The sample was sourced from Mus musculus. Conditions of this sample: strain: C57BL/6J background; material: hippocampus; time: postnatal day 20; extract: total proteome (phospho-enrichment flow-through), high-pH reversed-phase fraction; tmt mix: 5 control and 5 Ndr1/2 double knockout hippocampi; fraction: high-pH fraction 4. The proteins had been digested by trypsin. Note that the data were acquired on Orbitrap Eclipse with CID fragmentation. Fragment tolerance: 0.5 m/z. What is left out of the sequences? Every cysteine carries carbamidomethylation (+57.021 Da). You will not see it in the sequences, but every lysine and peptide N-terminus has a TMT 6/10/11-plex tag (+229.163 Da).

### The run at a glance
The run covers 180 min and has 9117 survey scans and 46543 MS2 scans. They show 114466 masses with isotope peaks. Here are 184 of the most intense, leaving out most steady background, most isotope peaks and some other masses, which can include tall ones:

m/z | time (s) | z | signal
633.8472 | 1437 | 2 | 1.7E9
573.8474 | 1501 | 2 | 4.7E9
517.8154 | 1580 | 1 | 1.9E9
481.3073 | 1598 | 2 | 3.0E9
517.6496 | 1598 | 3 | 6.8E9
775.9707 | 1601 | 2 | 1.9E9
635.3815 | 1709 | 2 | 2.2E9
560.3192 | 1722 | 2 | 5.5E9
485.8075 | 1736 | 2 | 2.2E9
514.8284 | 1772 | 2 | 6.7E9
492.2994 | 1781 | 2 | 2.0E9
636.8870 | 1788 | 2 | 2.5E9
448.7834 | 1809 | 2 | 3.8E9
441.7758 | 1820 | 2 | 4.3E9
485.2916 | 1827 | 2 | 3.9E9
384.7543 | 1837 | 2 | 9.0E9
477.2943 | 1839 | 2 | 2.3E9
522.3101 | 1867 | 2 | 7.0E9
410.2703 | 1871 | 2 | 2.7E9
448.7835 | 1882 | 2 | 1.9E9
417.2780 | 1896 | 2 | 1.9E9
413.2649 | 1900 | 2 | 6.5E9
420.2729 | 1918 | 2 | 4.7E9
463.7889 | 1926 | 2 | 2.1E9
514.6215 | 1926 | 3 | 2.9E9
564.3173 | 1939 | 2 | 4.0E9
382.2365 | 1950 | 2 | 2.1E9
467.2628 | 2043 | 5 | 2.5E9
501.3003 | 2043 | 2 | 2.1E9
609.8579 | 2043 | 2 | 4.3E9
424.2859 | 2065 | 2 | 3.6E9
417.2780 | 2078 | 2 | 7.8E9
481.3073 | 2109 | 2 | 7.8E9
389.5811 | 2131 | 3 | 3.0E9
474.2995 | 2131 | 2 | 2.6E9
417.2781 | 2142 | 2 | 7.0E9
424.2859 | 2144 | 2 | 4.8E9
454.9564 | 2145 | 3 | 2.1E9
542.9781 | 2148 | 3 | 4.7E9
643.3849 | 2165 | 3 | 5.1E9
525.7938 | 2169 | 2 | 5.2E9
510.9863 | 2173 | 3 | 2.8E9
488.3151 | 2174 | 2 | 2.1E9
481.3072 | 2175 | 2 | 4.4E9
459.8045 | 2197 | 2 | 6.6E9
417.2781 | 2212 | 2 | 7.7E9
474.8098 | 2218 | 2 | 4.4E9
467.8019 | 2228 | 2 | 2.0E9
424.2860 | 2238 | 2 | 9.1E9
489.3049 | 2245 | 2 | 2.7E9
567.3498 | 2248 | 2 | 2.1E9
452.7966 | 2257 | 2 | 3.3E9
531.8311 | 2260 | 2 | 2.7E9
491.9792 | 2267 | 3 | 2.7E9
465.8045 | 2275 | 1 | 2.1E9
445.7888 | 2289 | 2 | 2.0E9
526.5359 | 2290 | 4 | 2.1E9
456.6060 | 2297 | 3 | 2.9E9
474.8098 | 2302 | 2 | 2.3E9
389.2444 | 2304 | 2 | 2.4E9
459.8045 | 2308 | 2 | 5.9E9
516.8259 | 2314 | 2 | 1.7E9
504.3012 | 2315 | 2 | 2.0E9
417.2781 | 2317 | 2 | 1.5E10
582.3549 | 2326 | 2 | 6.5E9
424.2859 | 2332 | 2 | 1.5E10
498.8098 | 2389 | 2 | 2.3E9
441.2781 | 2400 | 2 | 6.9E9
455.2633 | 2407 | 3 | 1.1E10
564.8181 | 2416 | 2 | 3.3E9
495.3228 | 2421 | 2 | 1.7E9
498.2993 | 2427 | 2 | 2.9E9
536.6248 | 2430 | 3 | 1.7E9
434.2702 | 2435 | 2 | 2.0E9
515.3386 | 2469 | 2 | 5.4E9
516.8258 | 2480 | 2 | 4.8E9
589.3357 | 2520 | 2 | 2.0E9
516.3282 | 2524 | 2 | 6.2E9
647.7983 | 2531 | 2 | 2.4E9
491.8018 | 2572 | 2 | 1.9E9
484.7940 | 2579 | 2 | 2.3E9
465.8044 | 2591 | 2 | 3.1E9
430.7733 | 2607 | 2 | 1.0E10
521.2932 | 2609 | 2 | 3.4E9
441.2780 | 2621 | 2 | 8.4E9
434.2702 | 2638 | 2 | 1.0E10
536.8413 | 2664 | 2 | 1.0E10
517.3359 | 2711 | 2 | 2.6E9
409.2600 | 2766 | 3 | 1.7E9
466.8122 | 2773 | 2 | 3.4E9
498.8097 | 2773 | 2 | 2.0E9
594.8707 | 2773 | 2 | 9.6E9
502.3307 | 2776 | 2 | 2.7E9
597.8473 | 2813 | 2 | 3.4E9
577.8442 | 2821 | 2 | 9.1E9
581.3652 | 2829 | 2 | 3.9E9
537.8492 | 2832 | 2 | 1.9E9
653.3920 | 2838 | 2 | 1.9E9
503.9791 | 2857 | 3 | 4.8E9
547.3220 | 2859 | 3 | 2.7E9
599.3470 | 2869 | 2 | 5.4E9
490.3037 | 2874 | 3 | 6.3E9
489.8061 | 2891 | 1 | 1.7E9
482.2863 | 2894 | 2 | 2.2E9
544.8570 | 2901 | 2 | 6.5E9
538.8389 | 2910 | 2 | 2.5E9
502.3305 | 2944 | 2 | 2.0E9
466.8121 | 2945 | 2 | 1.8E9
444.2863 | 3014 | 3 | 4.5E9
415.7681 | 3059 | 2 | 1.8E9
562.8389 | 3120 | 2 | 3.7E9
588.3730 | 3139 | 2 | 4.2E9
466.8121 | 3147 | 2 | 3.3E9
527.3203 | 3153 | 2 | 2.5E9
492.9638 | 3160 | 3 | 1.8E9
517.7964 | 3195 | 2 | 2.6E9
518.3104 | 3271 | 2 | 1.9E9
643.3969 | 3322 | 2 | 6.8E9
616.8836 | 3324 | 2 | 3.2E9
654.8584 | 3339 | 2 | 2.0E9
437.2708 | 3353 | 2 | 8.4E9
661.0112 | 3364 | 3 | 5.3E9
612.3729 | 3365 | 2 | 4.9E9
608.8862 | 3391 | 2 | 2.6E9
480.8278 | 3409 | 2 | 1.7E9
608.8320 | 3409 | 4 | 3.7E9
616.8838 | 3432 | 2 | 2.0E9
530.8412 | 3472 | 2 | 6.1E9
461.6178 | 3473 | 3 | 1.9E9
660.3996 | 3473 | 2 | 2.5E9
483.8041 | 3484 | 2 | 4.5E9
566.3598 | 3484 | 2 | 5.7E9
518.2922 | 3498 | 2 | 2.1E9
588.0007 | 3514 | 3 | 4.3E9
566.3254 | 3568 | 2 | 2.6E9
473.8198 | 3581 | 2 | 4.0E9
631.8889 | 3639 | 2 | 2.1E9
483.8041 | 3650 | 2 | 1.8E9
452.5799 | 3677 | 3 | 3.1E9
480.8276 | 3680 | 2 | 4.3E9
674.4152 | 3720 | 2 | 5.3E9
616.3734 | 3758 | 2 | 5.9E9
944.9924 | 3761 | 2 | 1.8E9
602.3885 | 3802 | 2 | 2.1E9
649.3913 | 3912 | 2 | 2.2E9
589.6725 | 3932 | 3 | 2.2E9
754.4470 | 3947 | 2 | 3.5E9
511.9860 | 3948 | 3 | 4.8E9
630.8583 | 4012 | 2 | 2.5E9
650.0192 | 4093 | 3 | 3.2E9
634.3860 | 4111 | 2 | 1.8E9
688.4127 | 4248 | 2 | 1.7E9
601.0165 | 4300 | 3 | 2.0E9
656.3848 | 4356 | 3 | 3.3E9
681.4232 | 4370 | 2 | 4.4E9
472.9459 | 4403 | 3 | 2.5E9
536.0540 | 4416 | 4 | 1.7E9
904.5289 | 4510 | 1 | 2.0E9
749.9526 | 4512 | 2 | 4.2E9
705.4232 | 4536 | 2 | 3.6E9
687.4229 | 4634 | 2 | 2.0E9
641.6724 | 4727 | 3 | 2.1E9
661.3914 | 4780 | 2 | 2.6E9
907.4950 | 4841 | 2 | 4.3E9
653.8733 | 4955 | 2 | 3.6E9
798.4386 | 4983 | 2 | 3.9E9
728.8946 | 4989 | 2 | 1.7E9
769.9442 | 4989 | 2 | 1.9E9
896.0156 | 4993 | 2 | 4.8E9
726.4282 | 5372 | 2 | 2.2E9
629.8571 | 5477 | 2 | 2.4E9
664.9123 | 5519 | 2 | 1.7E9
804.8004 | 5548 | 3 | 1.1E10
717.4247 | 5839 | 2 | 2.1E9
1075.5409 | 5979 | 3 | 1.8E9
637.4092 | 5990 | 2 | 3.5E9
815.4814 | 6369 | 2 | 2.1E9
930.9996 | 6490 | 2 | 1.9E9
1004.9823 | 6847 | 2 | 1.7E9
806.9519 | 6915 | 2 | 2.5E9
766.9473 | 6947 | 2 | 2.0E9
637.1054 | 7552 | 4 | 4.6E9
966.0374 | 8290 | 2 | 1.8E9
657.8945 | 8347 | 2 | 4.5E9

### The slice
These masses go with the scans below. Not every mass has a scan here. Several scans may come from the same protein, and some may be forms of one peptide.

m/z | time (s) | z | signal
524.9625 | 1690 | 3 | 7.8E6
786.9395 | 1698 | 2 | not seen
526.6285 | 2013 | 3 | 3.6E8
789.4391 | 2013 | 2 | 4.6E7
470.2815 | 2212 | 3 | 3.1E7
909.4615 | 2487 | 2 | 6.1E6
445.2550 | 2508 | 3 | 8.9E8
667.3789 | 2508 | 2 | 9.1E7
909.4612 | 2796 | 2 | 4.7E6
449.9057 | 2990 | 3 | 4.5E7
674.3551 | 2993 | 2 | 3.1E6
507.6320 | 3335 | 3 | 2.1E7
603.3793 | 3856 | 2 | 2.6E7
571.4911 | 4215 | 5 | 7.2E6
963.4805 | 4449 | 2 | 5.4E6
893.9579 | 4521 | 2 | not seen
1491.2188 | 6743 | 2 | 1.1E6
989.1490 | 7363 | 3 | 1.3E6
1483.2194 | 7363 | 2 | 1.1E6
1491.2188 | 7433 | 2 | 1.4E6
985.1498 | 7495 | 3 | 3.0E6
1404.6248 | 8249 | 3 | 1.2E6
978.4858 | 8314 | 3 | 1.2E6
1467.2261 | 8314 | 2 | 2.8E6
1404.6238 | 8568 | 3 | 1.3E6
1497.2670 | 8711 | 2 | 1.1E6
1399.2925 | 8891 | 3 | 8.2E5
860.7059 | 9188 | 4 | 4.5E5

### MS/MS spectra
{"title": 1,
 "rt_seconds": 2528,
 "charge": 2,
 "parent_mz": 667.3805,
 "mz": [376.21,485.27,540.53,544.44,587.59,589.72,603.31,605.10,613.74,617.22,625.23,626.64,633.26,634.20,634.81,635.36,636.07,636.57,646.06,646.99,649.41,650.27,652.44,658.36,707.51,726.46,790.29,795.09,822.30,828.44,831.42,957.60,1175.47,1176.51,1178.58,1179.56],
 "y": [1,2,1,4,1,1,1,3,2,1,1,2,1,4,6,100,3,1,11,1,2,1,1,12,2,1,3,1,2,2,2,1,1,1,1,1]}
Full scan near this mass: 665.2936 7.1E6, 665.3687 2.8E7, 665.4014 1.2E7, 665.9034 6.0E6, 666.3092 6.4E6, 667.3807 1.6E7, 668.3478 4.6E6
Peptide candidates: {"M[Oxidation]EGNLPAK": 0.90}
Peak annotations:
544.44 → y3
658.36 → p-H2O++
790.29 → b5

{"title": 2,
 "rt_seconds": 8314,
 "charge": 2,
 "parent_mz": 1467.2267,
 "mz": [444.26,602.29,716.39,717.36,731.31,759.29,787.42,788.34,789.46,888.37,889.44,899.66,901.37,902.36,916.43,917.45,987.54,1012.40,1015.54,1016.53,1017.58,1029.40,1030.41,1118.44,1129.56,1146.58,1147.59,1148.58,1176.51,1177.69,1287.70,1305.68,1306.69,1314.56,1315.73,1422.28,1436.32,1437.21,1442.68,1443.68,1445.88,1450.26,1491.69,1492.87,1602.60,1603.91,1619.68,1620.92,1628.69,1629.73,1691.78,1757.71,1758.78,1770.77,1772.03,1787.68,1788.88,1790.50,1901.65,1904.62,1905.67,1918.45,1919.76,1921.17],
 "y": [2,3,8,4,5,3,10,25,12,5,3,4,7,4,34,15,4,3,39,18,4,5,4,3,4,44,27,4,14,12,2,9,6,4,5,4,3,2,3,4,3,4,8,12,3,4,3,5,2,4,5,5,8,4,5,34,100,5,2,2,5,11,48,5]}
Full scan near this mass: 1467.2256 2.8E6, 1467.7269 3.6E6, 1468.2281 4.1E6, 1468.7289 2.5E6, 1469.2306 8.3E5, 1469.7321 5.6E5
Peptide candidates: {"ITGTNAEVMPAQWEFQIGPCEGIR": 0.99}
Peak annotations:
444.26 → b2
602.29 → b4
716.39 → b5
717.36 → b5 iso1
731.31 → y6
787.42 → b6
788.34 → y7
789.46 → y7 iso1
901.37 → y8
902.36 → y8 iso1
916.43 → b7
917.45 → b7 iso1
987.54 → a8
1012.40 → y9-NH3
1015.54 → b8
1016.53 → b8 iso1
1029.40 → y9
1030.41 → y9 iso1
1129.56 → b9-NH3
1146.58 → b9
1147.59 → b9 iso1
1176.51 → y10
1177.69 → y10 iso1
1305.68 → y11
1306.69 → y11 iso1
1314.56 → b11
1442.68 → b12
1443.68 → b12 iso1
1491.69 → y12
1619.68 → y13
1628.69 → b13
1757.71 → b14
1770.77 → y15-NH3
1787.68 → y15

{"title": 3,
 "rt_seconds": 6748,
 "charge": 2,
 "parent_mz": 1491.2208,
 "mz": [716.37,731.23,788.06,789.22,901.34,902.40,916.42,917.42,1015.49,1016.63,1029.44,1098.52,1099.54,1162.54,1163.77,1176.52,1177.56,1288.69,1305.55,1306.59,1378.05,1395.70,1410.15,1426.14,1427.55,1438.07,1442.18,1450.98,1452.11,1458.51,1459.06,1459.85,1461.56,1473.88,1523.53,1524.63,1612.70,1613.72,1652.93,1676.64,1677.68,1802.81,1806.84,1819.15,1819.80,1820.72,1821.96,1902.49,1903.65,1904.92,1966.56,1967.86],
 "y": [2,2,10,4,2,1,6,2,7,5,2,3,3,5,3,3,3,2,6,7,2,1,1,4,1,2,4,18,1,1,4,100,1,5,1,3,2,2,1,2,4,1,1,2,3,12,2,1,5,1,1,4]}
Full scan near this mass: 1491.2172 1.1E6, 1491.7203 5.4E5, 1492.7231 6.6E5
Peptide candidates: {"ITGTNAEVM[Oxidation]PAQW[Dioxidation]EFQIGPCEGIR": 0.40}
Peak annotations:
716.37 → b5
901.34 → y8
902.40 → y8 iso1
916.42 → b7
917.42 → b7 iso1
1015.49 → b8
1016.63 → b8 iso1
1029.44 → y9
1162.54 → b9
1176.52 → y10
1177.56 → y10 iso1
1305.55 → y11
1676.64 → b13
1819.80 → y15

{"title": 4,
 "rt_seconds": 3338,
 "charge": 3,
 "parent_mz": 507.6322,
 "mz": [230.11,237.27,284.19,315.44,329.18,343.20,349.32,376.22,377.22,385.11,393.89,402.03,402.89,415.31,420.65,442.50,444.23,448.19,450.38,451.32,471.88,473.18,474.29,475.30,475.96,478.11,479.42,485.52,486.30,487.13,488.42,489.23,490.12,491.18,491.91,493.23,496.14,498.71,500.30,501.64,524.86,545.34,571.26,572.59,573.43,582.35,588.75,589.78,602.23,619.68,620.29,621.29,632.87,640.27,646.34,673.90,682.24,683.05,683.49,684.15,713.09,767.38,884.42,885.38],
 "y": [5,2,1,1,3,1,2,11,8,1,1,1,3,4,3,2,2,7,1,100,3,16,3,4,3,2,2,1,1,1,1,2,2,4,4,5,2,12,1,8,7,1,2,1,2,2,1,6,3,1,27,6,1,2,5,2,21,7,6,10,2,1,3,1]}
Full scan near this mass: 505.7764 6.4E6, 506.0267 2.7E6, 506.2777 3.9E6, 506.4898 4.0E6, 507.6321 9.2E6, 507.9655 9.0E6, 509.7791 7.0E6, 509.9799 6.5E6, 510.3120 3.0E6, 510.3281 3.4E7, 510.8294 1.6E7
Peptide candidates: {"ITGREDFPK": 0.99}
Peak annotations:
329.18 → b4++
376.22 → y1
444.23 → b2
451.32 → b6++
473.18 → y2
474.29 → y2 iso1
524.86 → b7++
589.78 → y8++
620.29 → y3
621.29 → y3 iso1

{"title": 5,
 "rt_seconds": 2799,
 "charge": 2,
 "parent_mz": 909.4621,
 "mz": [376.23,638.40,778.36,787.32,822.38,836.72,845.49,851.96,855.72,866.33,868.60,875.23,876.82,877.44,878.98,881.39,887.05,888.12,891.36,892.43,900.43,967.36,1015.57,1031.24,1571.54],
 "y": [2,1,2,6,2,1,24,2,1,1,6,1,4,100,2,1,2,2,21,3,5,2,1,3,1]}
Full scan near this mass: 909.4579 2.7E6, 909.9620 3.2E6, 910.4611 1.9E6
Peptide candidates: {"QM[Oxidation]YM[Dioxidation]SLPQGEK": 0.40}
Peak annotations:
376.23 → y1
787.32 → y5
1031.24 → b6

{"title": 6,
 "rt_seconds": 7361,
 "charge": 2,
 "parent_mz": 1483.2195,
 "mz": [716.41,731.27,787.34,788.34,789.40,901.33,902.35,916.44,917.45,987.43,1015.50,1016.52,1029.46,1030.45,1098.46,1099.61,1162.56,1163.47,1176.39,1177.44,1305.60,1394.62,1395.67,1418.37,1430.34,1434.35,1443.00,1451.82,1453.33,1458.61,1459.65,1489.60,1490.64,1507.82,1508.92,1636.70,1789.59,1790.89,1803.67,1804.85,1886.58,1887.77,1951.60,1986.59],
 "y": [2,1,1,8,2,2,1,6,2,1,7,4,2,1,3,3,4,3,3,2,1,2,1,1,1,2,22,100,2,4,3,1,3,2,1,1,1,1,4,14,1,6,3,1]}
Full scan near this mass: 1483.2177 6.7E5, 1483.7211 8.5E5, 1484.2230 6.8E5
Compared with scan 2, the neutral mass is about 31.99 Da heavier. The peaks in common include that scan's b7, b8, y6, y7, y8, y9, y10 and y11.
Peptide candidates: {"ITGTNAEVM[Oxidation]PAQW[Oxidation]EFQIGPCEGIR": 0.90}
Peak annotations:
731.27 → y6
788.34 → y7
789.40 → y7 iso1
901.33 → y8
902.35 → y8 iso1
916.44 → b7
917.45 → b7 iso1
1015.50 → b8
1016.52 → b8 iso1
1029.46 → y9
1030.45 → y9 iso1
1162.56 → b9
1163.47 → b9 iso1
1176.39 → y10
1177.44 → y10 iso1
1305.60 → y11
1458.61 → b12
1459.65 → b12 iso1
1490.64 → y12-NH3
1507.82 → y12
1508.92 → y12 iso1
1803.67 → y15

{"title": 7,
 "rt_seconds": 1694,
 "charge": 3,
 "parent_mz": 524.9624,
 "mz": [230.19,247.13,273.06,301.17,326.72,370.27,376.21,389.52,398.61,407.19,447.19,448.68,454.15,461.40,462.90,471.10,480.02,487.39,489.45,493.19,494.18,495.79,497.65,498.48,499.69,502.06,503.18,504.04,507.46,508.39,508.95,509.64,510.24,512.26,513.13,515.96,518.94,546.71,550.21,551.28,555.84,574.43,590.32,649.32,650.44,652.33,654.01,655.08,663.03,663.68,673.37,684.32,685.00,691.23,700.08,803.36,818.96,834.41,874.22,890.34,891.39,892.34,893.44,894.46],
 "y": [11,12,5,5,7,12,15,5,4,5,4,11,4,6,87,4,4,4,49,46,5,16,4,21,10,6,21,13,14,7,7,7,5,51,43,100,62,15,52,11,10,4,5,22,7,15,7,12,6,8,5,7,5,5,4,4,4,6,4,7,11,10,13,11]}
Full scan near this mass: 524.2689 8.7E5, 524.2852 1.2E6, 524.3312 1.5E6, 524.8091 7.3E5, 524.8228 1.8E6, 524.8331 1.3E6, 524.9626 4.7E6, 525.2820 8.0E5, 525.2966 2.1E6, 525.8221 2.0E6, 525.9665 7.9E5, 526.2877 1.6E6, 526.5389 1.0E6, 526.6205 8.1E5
Peptide candidates: {"VADHSGQVSSK": 0.99}
Peak annotations:
301.17 → a1
370.27 → b5++
376.21 → y1
398.61 → b6++
461.40 → y7++
462.90 → b7++
503.18 → b8-H2O++
512.26 → b8++
518.94 → p-H2O+++
546.71 → b9-H2O++
550.21 → y3
551.28 → y3 iso1
555.84 → b9++
649.32 → y4
650.44 → y4 iso1
652.33 → b4
834.41 → y6

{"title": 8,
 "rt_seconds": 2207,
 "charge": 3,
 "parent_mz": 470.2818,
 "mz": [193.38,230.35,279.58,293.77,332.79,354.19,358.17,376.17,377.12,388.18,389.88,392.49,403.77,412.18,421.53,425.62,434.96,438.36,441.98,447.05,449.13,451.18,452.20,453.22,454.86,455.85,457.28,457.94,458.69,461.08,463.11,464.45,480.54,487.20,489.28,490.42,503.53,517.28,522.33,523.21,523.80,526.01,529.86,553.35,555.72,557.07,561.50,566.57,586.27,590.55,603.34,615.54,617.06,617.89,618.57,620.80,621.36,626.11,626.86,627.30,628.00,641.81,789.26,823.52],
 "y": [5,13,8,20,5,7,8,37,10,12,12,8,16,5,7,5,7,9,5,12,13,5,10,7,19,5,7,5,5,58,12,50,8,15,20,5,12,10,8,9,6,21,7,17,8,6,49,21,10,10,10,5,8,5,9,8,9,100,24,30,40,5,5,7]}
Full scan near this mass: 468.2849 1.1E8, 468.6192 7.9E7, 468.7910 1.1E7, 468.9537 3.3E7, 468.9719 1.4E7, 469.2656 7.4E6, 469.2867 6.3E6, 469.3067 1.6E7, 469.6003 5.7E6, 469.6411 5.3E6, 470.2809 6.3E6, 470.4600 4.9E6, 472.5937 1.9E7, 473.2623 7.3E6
Peptide candidates: {"RAEGYNLK": 0.95}
Peak annotations:
293.77 → b3++
358.17 → y1-H2O or a1
376.17 → y1
377.12 → y1 iso1
412.18 → y5++
457.28 → b2
461.08 → b6++
464.45 → p-H2O+++
489.28 → y2
490.42 → y2 iso1
517.28 → b7++
586.27 → b3
603.34 → y3
823.52 → y5

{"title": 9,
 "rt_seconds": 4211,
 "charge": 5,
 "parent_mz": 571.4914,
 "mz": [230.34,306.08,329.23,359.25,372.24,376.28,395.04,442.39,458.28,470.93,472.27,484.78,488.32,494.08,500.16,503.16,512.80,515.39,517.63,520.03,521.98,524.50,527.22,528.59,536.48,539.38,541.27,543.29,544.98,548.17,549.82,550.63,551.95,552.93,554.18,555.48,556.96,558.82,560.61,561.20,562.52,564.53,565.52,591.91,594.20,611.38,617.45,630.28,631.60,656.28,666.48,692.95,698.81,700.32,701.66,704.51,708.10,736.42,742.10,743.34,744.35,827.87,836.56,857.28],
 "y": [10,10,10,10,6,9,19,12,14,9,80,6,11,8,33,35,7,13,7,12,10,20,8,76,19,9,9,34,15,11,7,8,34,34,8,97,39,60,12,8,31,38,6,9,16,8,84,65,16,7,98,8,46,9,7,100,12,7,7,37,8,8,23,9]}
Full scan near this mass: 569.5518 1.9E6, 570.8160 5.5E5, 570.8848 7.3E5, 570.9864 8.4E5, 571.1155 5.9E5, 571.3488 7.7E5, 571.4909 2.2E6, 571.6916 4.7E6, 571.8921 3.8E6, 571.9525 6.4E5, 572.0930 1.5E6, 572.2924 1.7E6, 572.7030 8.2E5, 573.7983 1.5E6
Peptide candidates: {"VWDLNM[Oxidation]EGRPVETHQVHEYLR": 0.98}
Peak annotations:
329.23 → b1
359.25 → y5++
515.39 → b2
541.27 → y8++
555.48 → y13+++
591.91 → y9++
617.45 → y15+++
630.28 → b3
656.28 → y10++
666.48 → y16+++
700.32 → y5-NH3
704.51 → y17+++
742.10 → y18+++
743.34 → b4
744.35 → b4 iso1
836.56 → b12++
857.28 → b5

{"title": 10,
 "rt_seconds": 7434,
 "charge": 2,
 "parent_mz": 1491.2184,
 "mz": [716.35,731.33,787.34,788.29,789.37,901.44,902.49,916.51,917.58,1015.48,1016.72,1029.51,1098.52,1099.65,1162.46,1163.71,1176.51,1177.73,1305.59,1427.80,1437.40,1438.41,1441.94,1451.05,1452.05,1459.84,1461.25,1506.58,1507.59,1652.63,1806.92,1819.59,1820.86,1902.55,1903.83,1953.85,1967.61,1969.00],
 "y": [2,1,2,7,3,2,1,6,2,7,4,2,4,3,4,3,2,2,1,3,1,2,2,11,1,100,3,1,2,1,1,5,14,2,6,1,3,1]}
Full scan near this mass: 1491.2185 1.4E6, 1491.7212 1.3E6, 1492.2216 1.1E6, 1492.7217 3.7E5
Peptide candidates: {"ITGTNAEVM[Oxidation]PAQW[Dioxidation]EFQIGPCEGIR": 0.40}
Peak annotations:
716.35 → b5
731.33 → y6
787.34 → b6
788.29 → y7
789.37 → y7 iso1
901.44 → y8
902.49 → y8 iso1
916.51 → b7
917.58 → b7 iso1
1015.48 → b8
1029.51 → y9
1162.46 → b9
1176.51 → y10
1305.59 → y11

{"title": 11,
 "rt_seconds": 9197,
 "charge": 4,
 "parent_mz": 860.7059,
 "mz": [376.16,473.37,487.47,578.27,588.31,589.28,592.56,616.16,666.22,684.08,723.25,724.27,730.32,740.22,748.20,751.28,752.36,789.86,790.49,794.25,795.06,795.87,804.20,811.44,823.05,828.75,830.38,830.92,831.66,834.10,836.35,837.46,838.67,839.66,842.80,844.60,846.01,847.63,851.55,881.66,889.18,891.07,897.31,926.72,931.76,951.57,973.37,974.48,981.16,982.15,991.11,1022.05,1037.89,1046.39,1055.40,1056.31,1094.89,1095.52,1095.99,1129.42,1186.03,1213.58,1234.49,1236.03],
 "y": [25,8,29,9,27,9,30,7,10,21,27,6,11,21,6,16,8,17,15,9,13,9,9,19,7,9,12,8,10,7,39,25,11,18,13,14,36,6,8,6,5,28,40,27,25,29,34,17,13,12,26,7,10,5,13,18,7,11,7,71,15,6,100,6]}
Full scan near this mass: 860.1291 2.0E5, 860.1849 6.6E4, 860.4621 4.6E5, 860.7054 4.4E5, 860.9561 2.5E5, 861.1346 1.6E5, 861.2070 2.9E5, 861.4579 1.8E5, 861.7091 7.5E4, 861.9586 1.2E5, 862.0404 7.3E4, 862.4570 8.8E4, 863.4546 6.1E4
Peptide candidates: {"FSQMLHPIFEEASDVIKEEYPDK": 0.99}
Peak annotations:
376.16 → y1
588.31 → y3
589.28 → y3 iso1
592.56 → b8++
723.25 → b4
724.27 → b4 iso1
730.32 → b10++
751.28 → y4
752.36 → y4 iso1
789.86 → y9++
795.06 → b11++
823.05 → y17+++
830.38 → b12++
836.35 → b5
837.46 → b5 iso1
891.07 → y11++
897.31 → b19+++
926.72 → y12++
973.37 → b6
974.48 → b6 iso1
981.16 → b15++
991.11 → y13++
1037.89 → b16++
1046.39 → y14-H2O++
1055.40 → y14++
1129.42 → y15++
1186.03 → y16++
1234.49 → y17++

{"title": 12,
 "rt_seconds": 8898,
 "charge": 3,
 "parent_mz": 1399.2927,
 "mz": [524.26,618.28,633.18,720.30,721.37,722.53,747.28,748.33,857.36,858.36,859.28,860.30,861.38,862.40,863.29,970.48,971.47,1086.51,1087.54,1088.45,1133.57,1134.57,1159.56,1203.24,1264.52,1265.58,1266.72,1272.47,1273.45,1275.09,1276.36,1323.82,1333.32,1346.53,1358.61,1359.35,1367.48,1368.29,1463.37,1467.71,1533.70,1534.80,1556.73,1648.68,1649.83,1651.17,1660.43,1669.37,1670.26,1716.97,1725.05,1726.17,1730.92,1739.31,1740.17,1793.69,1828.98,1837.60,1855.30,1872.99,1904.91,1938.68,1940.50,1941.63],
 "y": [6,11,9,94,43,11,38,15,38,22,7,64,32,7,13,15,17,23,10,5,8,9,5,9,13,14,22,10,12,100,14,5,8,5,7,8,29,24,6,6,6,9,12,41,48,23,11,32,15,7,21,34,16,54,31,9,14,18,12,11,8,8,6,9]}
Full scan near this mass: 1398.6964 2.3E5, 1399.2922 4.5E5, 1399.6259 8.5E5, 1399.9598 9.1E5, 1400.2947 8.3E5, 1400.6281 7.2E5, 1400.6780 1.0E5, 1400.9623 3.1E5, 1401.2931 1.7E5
Peptide candidates: {"CVEELPEWNFDGSSTFQSEGSNSDMYLHPVAMFR": 0.90}
Peak annotations:
524.26 → y4
618.28 → b3
720.30 → y6
721.37 → y6 iso1
747.28 → b4
748.33 → b4 iso1
857.36 → y7
858.36 → y7 iso1
860.30 → b5
861.38 → b5 iso1
863.29 → y15++
970.48 → y8
1086.51 → b7
1087.54 → b7 iso1
1133.57 → y9
1264.52 → y10
1272.47 → b8
1358.61 → a9
1533.70 → b10
1648.68 → b11
1725.05 → y30++

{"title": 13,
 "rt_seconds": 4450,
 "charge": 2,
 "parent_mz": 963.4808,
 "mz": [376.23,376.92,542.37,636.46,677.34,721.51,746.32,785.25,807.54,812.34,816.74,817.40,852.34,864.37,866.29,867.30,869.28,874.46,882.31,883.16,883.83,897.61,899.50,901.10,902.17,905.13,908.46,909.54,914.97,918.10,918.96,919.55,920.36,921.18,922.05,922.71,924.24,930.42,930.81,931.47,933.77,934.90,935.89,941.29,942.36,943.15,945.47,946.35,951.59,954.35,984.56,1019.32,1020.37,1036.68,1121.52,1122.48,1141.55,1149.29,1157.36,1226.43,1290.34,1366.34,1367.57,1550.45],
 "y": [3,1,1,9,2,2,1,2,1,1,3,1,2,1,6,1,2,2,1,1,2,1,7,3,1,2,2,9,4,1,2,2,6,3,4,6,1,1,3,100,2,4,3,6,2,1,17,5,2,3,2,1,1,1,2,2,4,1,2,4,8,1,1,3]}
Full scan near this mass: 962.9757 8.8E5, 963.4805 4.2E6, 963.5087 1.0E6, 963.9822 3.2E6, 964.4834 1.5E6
Peptide candidates: {"DM[Dioxidation]GGYSTTTDFIK": 0.25}
Peak annotations:
376.23 → y1
636.46 → y3
785.25 → b5
945.47 → a7
954.35 → p-H2O++
1141.55 → y8
1157.36 → b9-H2O
1290.34 → b10
1550.45 → b12

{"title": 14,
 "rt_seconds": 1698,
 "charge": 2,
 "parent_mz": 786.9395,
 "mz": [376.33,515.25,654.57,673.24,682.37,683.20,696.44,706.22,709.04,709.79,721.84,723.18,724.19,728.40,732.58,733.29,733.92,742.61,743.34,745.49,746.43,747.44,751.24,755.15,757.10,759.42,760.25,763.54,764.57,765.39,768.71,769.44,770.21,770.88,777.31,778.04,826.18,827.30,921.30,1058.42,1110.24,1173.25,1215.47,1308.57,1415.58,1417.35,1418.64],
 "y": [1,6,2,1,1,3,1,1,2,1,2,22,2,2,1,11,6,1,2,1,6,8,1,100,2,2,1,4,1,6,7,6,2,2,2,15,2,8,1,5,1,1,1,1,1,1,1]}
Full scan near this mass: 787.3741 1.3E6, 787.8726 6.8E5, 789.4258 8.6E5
Peptide candidates: {"VADHSGQVSSK": 0.90}
Peak annotations:
515.25 → b3
759.42 → y5-H2O
777.31 → y5
778.04 → p-H2O++
1058.42 → y8

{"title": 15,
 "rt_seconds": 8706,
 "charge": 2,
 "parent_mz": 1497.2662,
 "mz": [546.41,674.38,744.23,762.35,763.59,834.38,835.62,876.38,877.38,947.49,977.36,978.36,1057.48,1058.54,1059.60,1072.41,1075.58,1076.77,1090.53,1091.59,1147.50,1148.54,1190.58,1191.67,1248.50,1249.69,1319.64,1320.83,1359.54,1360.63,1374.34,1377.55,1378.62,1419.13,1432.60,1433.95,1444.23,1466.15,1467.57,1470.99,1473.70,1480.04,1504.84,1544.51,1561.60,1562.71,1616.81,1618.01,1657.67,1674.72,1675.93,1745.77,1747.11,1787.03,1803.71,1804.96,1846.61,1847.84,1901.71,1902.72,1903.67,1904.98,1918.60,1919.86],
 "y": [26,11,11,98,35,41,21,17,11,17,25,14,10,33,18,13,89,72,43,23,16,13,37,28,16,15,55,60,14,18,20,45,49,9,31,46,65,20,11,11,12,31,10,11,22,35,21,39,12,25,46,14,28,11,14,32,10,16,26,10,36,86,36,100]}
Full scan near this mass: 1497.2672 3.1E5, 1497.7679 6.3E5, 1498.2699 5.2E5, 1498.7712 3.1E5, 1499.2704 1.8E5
Peptide candidates: {"W[Oxidation]NTDNTLGTEIAIEDQICQGLK": 0.70}
Peak annotations:
546.41 → y3
674.38 → y4
744.23 → b4-H2O
762.35 → b4
834.38 → y5
876.38 → b5
877.38 → b5 iso1
947.49 → y6
977.36 → b6
978.36 → b6 iso1
1057.48 → y7-H2O
1058.54 → y7-NH3
1059.60 → y7-NH3 iso1
1072.41 → b7-H2O
1075.58 → y7
1076.77 → y7 iso1
1090.53 → b7
1091.59 → b7 iso1
1147.50 → b8
1148.54 → b8 iso1
1190.58 → y8
1191.67 → y8 iso1
1248.50 → b9
1249.69 → b9 iso1
1319.64 → y9
1359.54 → b10-H2O
1360.63 → b10-NH3
1377.55 → b10
1432.60 → y10
1473.70 → b11-NH3
1561.60 → b12
1616.81 → y12
1657.67 → b13-NH3
1674.72 → b13
1745.77 → y13
1803.71 → b14

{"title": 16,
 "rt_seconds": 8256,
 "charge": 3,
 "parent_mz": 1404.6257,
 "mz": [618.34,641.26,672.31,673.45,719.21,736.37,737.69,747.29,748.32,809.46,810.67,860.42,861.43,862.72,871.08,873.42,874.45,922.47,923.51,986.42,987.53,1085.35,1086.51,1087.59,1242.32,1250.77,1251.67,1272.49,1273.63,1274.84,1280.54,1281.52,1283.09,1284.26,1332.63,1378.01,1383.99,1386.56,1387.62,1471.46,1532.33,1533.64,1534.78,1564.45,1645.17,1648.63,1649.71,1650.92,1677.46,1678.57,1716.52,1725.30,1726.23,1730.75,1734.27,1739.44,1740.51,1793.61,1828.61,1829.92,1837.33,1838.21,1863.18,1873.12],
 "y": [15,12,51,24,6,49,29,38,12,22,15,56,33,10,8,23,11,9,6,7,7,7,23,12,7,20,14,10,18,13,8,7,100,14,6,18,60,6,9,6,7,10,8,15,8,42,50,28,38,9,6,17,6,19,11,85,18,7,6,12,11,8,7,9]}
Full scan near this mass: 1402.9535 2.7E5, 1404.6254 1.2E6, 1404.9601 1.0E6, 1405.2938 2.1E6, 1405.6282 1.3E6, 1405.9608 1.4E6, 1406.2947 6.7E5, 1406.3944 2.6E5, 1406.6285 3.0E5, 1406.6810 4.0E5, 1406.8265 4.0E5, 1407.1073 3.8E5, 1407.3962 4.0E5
Compared with scan 12, the neutral mass is about 16.00 Da heavier. Shared peaks include that scan's b3, b4, b5, b7, b8, b10 and b11. Shifted by that mass, divided by the ion's charge: scan 12's y6 to 736.37, y7 to 873.42, y8 to 986.42, y10 to 1280.54, y15++ to 871.08.
Peptide candidates: {"CVEELPEWNFDGSSTFQSEGSNSDMYLHPVAM[Oxidation]FR": 0.90}
Peak annotations:
618.34 → b3
641.26 → y10++
736.37 → y6
747.29 → b4
748.32 → b4 iso1
860.42 → b5
861.43 → b5 iso1
871.08 → y15++
873.42 → y7
874.45 → y7 iso1
986.42 → y8
1086.51 → b7
1087.59 → b7 iso1
1272.49 → b8
1273.63 → y23-H2O++
1280.54 → y10
1281.52 → y10 iso1
1386.56 → b9
1532.33 → b25++
1533.64 → b10
1534.78 → b10 iso1
1648.63 → b11
1649.71 → b11 iso1

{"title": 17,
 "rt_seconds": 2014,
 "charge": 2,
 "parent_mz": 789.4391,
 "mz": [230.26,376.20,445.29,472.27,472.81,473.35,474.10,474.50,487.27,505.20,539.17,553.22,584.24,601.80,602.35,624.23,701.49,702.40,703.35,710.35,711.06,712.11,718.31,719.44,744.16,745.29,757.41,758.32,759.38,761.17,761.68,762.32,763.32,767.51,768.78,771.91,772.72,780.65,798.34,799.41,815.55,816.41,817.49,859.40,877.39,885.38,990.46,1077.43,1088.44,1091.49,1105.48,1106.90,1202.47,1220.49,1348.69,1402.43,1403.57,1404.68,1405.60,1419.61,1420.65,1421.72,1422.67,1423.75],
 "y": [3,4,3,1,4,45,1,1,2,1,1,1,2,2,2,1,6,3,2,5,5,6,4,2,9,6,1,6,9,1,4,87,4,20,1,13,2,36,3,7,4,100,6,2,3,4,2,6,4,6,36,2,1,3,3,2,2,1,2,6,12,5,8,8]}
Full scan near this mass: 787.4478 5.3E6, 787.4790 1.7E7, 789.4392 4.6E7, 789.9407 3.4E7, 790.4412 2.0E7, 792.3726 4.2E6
Peptide candidates: {"TRTLDCEPK": 0.99}
Peak annotations:
376.20 → y1
473.35 → y2
487.27 → b2
584.24 → y3-H2O
602.35 → y3
701.49 → b4
702.40 → b4 iso1
762.32 → y4
763.32 → y4 iso1
780.65 → p-H2O++
798.34 → b5-H2O
799.41 → b5-NH3
816.41 → b5
817.49 → b5 iso1
859.40 → y5-H2O
877.39 → y5
1077.43 → a7
1088.44 → b7-NH3
1091.49 → y7
1105.48 → b7

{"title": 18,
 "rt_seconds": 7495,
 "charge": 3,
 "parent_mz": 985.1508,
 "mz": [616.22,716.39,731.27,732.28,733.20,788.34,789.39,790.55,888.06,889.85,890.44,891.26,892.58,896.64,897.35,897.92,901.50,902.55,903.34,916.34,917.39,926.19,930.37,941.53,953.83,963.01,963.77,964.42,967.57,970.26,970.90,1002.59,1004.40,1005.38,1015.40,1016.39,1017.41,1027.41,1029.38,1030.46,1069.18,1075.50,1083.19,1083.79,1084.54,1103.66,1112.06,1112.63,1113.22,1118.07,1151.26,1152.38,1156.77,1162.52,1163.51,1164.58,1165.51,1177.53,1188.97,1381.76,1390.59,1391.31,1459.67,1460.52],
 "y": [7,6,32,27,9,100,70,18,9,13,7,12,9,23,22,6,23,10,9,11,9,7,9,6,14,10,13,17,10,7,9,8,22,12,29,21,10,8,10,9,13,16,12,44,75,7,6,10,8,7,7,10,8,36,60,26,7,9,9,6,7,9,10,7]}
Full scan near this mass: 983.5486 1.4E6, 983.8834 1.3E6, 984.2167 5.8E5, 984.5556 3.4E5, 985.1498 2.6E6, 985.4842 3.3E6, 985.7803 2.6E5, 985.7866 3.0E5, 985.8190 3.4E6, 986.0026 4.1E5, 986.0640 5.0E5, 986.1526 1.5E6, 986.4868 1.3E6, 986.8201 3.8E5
Peptide candidates: {"ITGTNAEVM[Oxidation]PAQW[Trp->Kynurenin]EFQIGPCEGIR": 0.35}
Peak annotations:
616.22 → y5-H2O
716.39 → b5
731.27 → y6
788.34 → y7
889.85 → b14++
896.64 → y15++
901.50 → y8
902.55 → y8 iso1
916.34 → b7
963.01 → b15++
1015.40 → b8
1016.39 → b8 iso1
1027.41 → b16++
1029.38 → y9
1083.79 → b17++ or y18++
1112.06 → b18++
1162.52 → b9
1390.59 → b23++

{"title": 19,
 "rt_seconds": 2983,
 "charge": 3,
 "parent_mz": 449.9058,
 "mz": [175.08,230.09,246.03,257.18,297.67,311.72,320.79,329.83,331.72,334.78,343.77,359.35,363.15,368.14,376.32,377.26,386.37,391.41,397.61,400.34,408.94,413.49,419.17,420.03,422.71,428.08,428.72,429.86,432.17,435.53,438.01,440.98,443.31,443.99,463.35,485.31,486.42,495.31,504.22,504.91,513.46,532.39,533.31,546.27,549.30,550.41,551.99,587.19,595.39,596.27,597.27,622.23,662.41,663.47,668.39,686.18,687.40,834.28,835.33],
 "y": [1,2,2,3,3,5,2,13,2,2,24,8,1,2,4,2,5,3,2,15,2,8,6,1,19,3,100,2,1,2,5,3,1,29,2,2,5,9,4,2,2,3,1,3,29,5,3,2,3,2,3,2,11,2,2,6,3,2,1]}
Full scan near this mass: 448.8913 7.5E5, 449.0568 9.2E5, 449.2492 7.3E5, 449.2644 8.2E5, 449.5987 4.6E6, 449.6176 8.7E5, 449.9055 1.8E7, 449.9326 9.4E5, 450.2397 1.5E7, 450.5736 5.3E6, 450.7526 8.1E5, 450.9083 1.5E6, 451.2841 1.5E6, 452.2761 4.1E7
Peptide candidates: {"M[Oxidation]GDHLW[Trp->Kynurenin]IAR": 0.85}
Peak annotations:
343.77 → b4++
359.35 → y3
400.34 → b5++ or y6++
443.99 → p-H2O+++
495.31 → b6++
549.30 → b3 or y4
551.99 → b7++
662.41 → y5
663.47 → y5 iso1

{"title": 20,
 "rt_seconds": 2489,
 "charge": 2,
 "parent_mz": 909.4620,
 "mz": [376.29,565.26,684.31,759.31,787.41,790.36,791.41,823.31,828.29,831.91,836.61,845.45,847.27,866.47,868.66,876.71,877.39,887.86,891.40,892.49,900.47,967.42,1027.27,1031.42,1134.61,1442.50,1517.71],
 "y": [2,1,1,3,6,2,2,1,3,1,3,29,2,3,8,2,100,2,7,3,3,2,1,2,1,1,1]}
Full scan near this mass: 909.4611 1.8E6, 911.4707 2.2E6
Peptide candidates: {"QM[Dioxidation]YM[Oxidation]SLPQGEK": 0.40}
Peak annotations:
376.29 → y1
684.31 → b3
787.41 → y5
1031.42 → b6

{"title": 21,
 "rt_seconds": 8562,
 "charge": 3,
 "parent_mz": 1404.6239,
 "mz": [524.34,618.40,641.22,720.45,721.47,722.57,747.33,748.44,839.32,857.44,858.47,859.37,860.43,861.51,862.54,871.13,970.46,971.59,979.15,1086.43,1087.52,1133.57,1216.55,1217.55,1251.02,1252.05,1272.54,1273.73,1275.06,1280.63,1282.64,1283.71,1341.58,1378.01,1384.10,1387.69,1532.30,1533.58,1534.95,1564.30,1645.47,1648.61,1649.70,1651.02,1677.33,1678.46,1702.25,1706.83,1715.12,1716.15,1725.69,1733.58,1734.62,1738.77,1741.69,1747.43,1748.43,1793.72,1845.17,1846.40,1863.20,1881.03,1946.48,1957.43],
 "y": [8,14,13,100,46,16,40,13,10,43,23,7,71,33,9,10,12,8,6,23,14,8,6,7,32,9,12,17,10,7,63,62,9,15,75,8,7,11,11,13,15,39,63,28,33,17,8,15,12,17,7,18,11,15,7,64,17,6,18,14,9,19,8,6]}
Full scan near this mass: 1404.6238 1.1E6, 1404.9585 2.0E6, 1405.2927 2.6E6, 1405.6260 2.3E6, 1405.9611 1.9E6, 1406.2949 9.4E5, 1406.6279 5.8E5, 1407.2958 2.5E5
The same precursor as scan 16, but 5 min later. A modification may sit on another residue here, which would move the fragments between the two sites. Shared peaks include scan 16's b4, b5, b7, b8, b10, b11, y10 and y15++.
Peptide candidates: {"CVEELPEWNFDGSSTFQSEGSNSDM[Oxidation]YLHPVAMFR": 0.90}
Peak annotations:
524.34 → y4
618.40 → b3
720.45 → y6
721.47 → y6 iso1
747.33 → b4
748.44 → b4 iso1
857.44 → y7
858.47 → y7 iso1
860.43 → b5
861.51 → b5 iso1
871.13 → y15++
970.46 → y8
971.59 → y8 iso1
979.15 → y17++
1086.43 → b7
1087.52 → b7 iso1
1133.57 → y9
1272.54 → b8
1273.73 → y23-H2O++
1275.06 → y33+++
1280.63 → y10
1282.64 → y23++
1533.58 → b10
1648.61 → b11
1733.58 → y30++
1845.17 → b30++

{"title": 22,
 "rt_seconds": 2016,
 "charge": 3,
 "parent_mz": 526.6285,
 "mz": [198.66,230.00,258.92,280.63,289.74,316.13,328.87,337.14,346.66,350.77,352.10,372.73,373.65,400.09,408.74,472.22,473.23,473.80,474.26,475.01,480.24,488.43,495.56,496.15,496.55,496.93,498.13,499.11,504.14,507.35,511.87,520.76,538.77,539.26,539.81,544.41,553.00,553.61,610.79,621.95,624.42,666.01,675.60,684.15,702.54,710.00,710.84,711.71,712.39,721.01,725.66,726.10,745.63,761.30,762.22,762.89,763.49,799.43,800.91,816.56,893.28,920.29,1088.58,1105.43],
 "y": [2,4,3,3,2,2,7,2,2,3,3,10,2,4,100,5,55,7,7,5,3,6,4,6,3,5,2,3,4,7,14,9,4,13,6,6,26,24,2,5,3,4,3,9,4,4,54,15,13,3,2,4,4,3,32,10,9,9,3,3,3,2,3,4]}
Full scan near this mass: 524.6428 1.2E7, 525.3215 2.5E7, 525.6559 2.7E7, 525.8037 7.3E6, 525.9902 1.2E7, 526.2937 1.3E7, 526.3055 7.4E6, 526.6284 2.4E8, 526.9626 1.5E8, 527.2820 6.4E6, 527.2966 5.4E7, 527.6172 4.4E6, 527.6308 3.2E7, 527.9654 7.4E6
Same neutral mass as scan 17, at another charge and at about the same time. Recurring here: scan 17's b5, y2 and y4.
Peptide candidates: {"TRTLDCEPK": 0.95}
Peak annotations:
372.73 → y4-H2O++
408.74 → b5++
473.23 → y2
496.15 → y6++
520.76 → p-H2O+++
553.61 → b7++
762.22 → y4
816.56 → b5

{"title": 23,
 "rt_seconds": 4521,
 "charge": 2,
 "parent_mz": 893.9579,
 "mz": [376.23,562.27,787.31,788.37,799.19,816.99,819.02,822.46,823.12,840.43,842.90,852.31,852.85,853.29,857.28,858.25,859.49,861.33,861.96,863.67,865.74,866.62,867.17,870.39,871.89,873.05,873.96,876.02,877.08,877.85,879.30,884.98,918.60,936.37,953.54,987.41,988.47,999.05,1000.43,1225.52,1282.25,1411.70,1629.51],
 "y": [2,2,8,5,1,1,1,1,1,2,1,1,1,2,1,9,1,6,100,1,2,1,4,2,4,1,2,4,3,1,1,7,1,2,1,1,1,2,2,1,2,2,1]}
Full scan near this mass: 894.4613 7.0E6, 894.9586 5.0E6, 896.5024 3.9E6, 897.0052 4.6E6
Peptide candidates: {"QMYM[Oxidation]SLPQ[Deamidated]GEK": 0.20, "QM[Oxidation]YMSLPQ[Deamidated]GEK": 0.10, "Q[Deamidated]M[Oxidation]YMSLPQGEK": 0.05}
The peaks do not settle the modification site.
Peak annotations (first sequence):
376.23 → y1
858.25 → a5
884.98 → p-H2O++

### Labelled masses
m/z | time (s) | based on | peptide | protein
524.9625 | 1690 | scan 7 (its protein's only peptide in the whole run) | VADHSGQVSSK | Commd6 (rests on one peptide)
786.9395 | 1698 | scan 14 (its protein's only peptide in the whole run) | VADHSGQVSSK | Commd6 (rests on one peptide)
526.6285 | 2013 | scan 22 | TRTLDCEPK | Glul
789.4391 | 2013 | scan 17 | TRTLDCEPK | Glul
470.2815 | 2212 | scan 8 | RAEGYNLK | Ppp2r2d
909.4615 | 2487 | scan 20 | QM[Dioxidation]YM[Oxidation]SLPQGEK (only a guess) | Glul, if the peptide is right
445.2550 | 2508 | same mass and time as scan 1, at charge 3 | M[Oxidation]EGNLPAK | Kcnj3
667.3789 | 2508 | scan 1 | M[Oxidation]EGNLPAK | Kcnj3
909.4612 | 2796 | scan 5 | QM[Oxidation]YM[Dioxidation]SLPQGEK (only a guess) | Glul, if the peptide is right
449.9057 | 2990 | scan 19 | M[Oxidation]GDHLW[Trp->Kynurenin]IAR | Glul
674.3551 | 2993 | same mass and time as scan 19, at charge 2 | M[Oxidation]GDHLW[Trp->Kynurenin]IAR | Glul
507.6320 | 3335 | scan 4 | ITGREDFPK | Kcnj3
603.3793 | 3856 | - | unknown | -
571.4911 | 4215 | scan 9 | VWDLNM[Oxidation]EGRPVETHQVHEYLR | Ppp2r2d
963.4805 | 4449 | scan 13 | DM[Dioxidation]GGYSTTTDFIK (only a guess) | Idh3b, if the peptide is right
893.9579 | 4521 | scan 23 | QMYM[Oxidation]SLPQ[Deamidated]GEK (only a guess) | Glul, if the peptide is right
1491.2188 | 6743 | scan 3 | ITGTNAEVM[Oxidation]PAQW[Dioxidation]EFQIGPCEGIR (only a guess) | Glul, if the peptide is right
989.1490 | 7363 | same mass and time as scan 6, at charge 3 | ITGTNAEVM[Oxidation]PAQW[Oxidation]EFQIGPCEGIR | Glul
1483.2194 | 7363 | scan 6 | ITGTNAEVM[Oxidation]PAQW[Oxidation]EFQIGPCEGIR | Glul
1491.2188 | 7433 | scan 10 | ITGTNAEVM[Oxidation]PAQW[Dioxidation]EFQIGPCEGIR (only a guess) | Glul, if the peptide is right
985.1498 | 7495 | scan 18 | ITGTNAEVM[Oxidation]PAQW[Trp->Kynurenin]EFQIGPCEGIR (only a guess) | Glul, if the peptide is right
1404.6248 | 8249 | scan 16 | CVEELPEWNFDGSSTFQSEGSNSDMYLHPVAM[Oxidation]FR | Glul
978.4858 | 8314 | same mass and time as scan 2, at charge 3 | ITGTNAEVMPAQWEFQIGPCEGIR | Glul
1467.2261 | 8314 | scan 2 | ITGTNAEVMPAQWEFQIGPCEGIR | Glul
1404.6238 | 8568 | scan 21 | CVEELPEWNFDGSSTFQSEGSNSDM[Oxidation]YLHPVAMFR | Glul
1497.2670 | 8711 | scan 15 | W[Oxidation]NTDNTLGTEIAIEDQICQGLK (uncertain) | Vdac2, if the peptide is right
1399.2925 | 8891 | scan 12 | CVEELPEWNFDGSSTFQSEGSNSDMYLHPVAMFR | Glul
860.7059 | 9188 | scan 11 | FSQMLHPIFEEASDVIKEEYPDK | Erp44

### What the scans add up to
- Scans 1 and 4: 2 peptides of G protein-activated inward rectifier potassium channel 1 (Kcnj3, P63250). These scans cover residues 406-414 and 484-491 of its 501 residues.
- Scans 2, 6, 12, 16, 17, 19, 21 and 22: 4 peptides of Glutamine synthetase (Glul, P15105). These scans cover residues 44-86 and 190-222 of its 373 residues. Scans 3, 5, 10, 18, 20 and 23 may belong here too.
- Scans 8 and 9: 2 peptides of Serine/threonine-protein phosphatase 2A 55 kDa regulatory subunit B delta isoform (Ppp2r2d, Q925E7). These scans cover residues 136-143 and 316-336 of its 453 residues.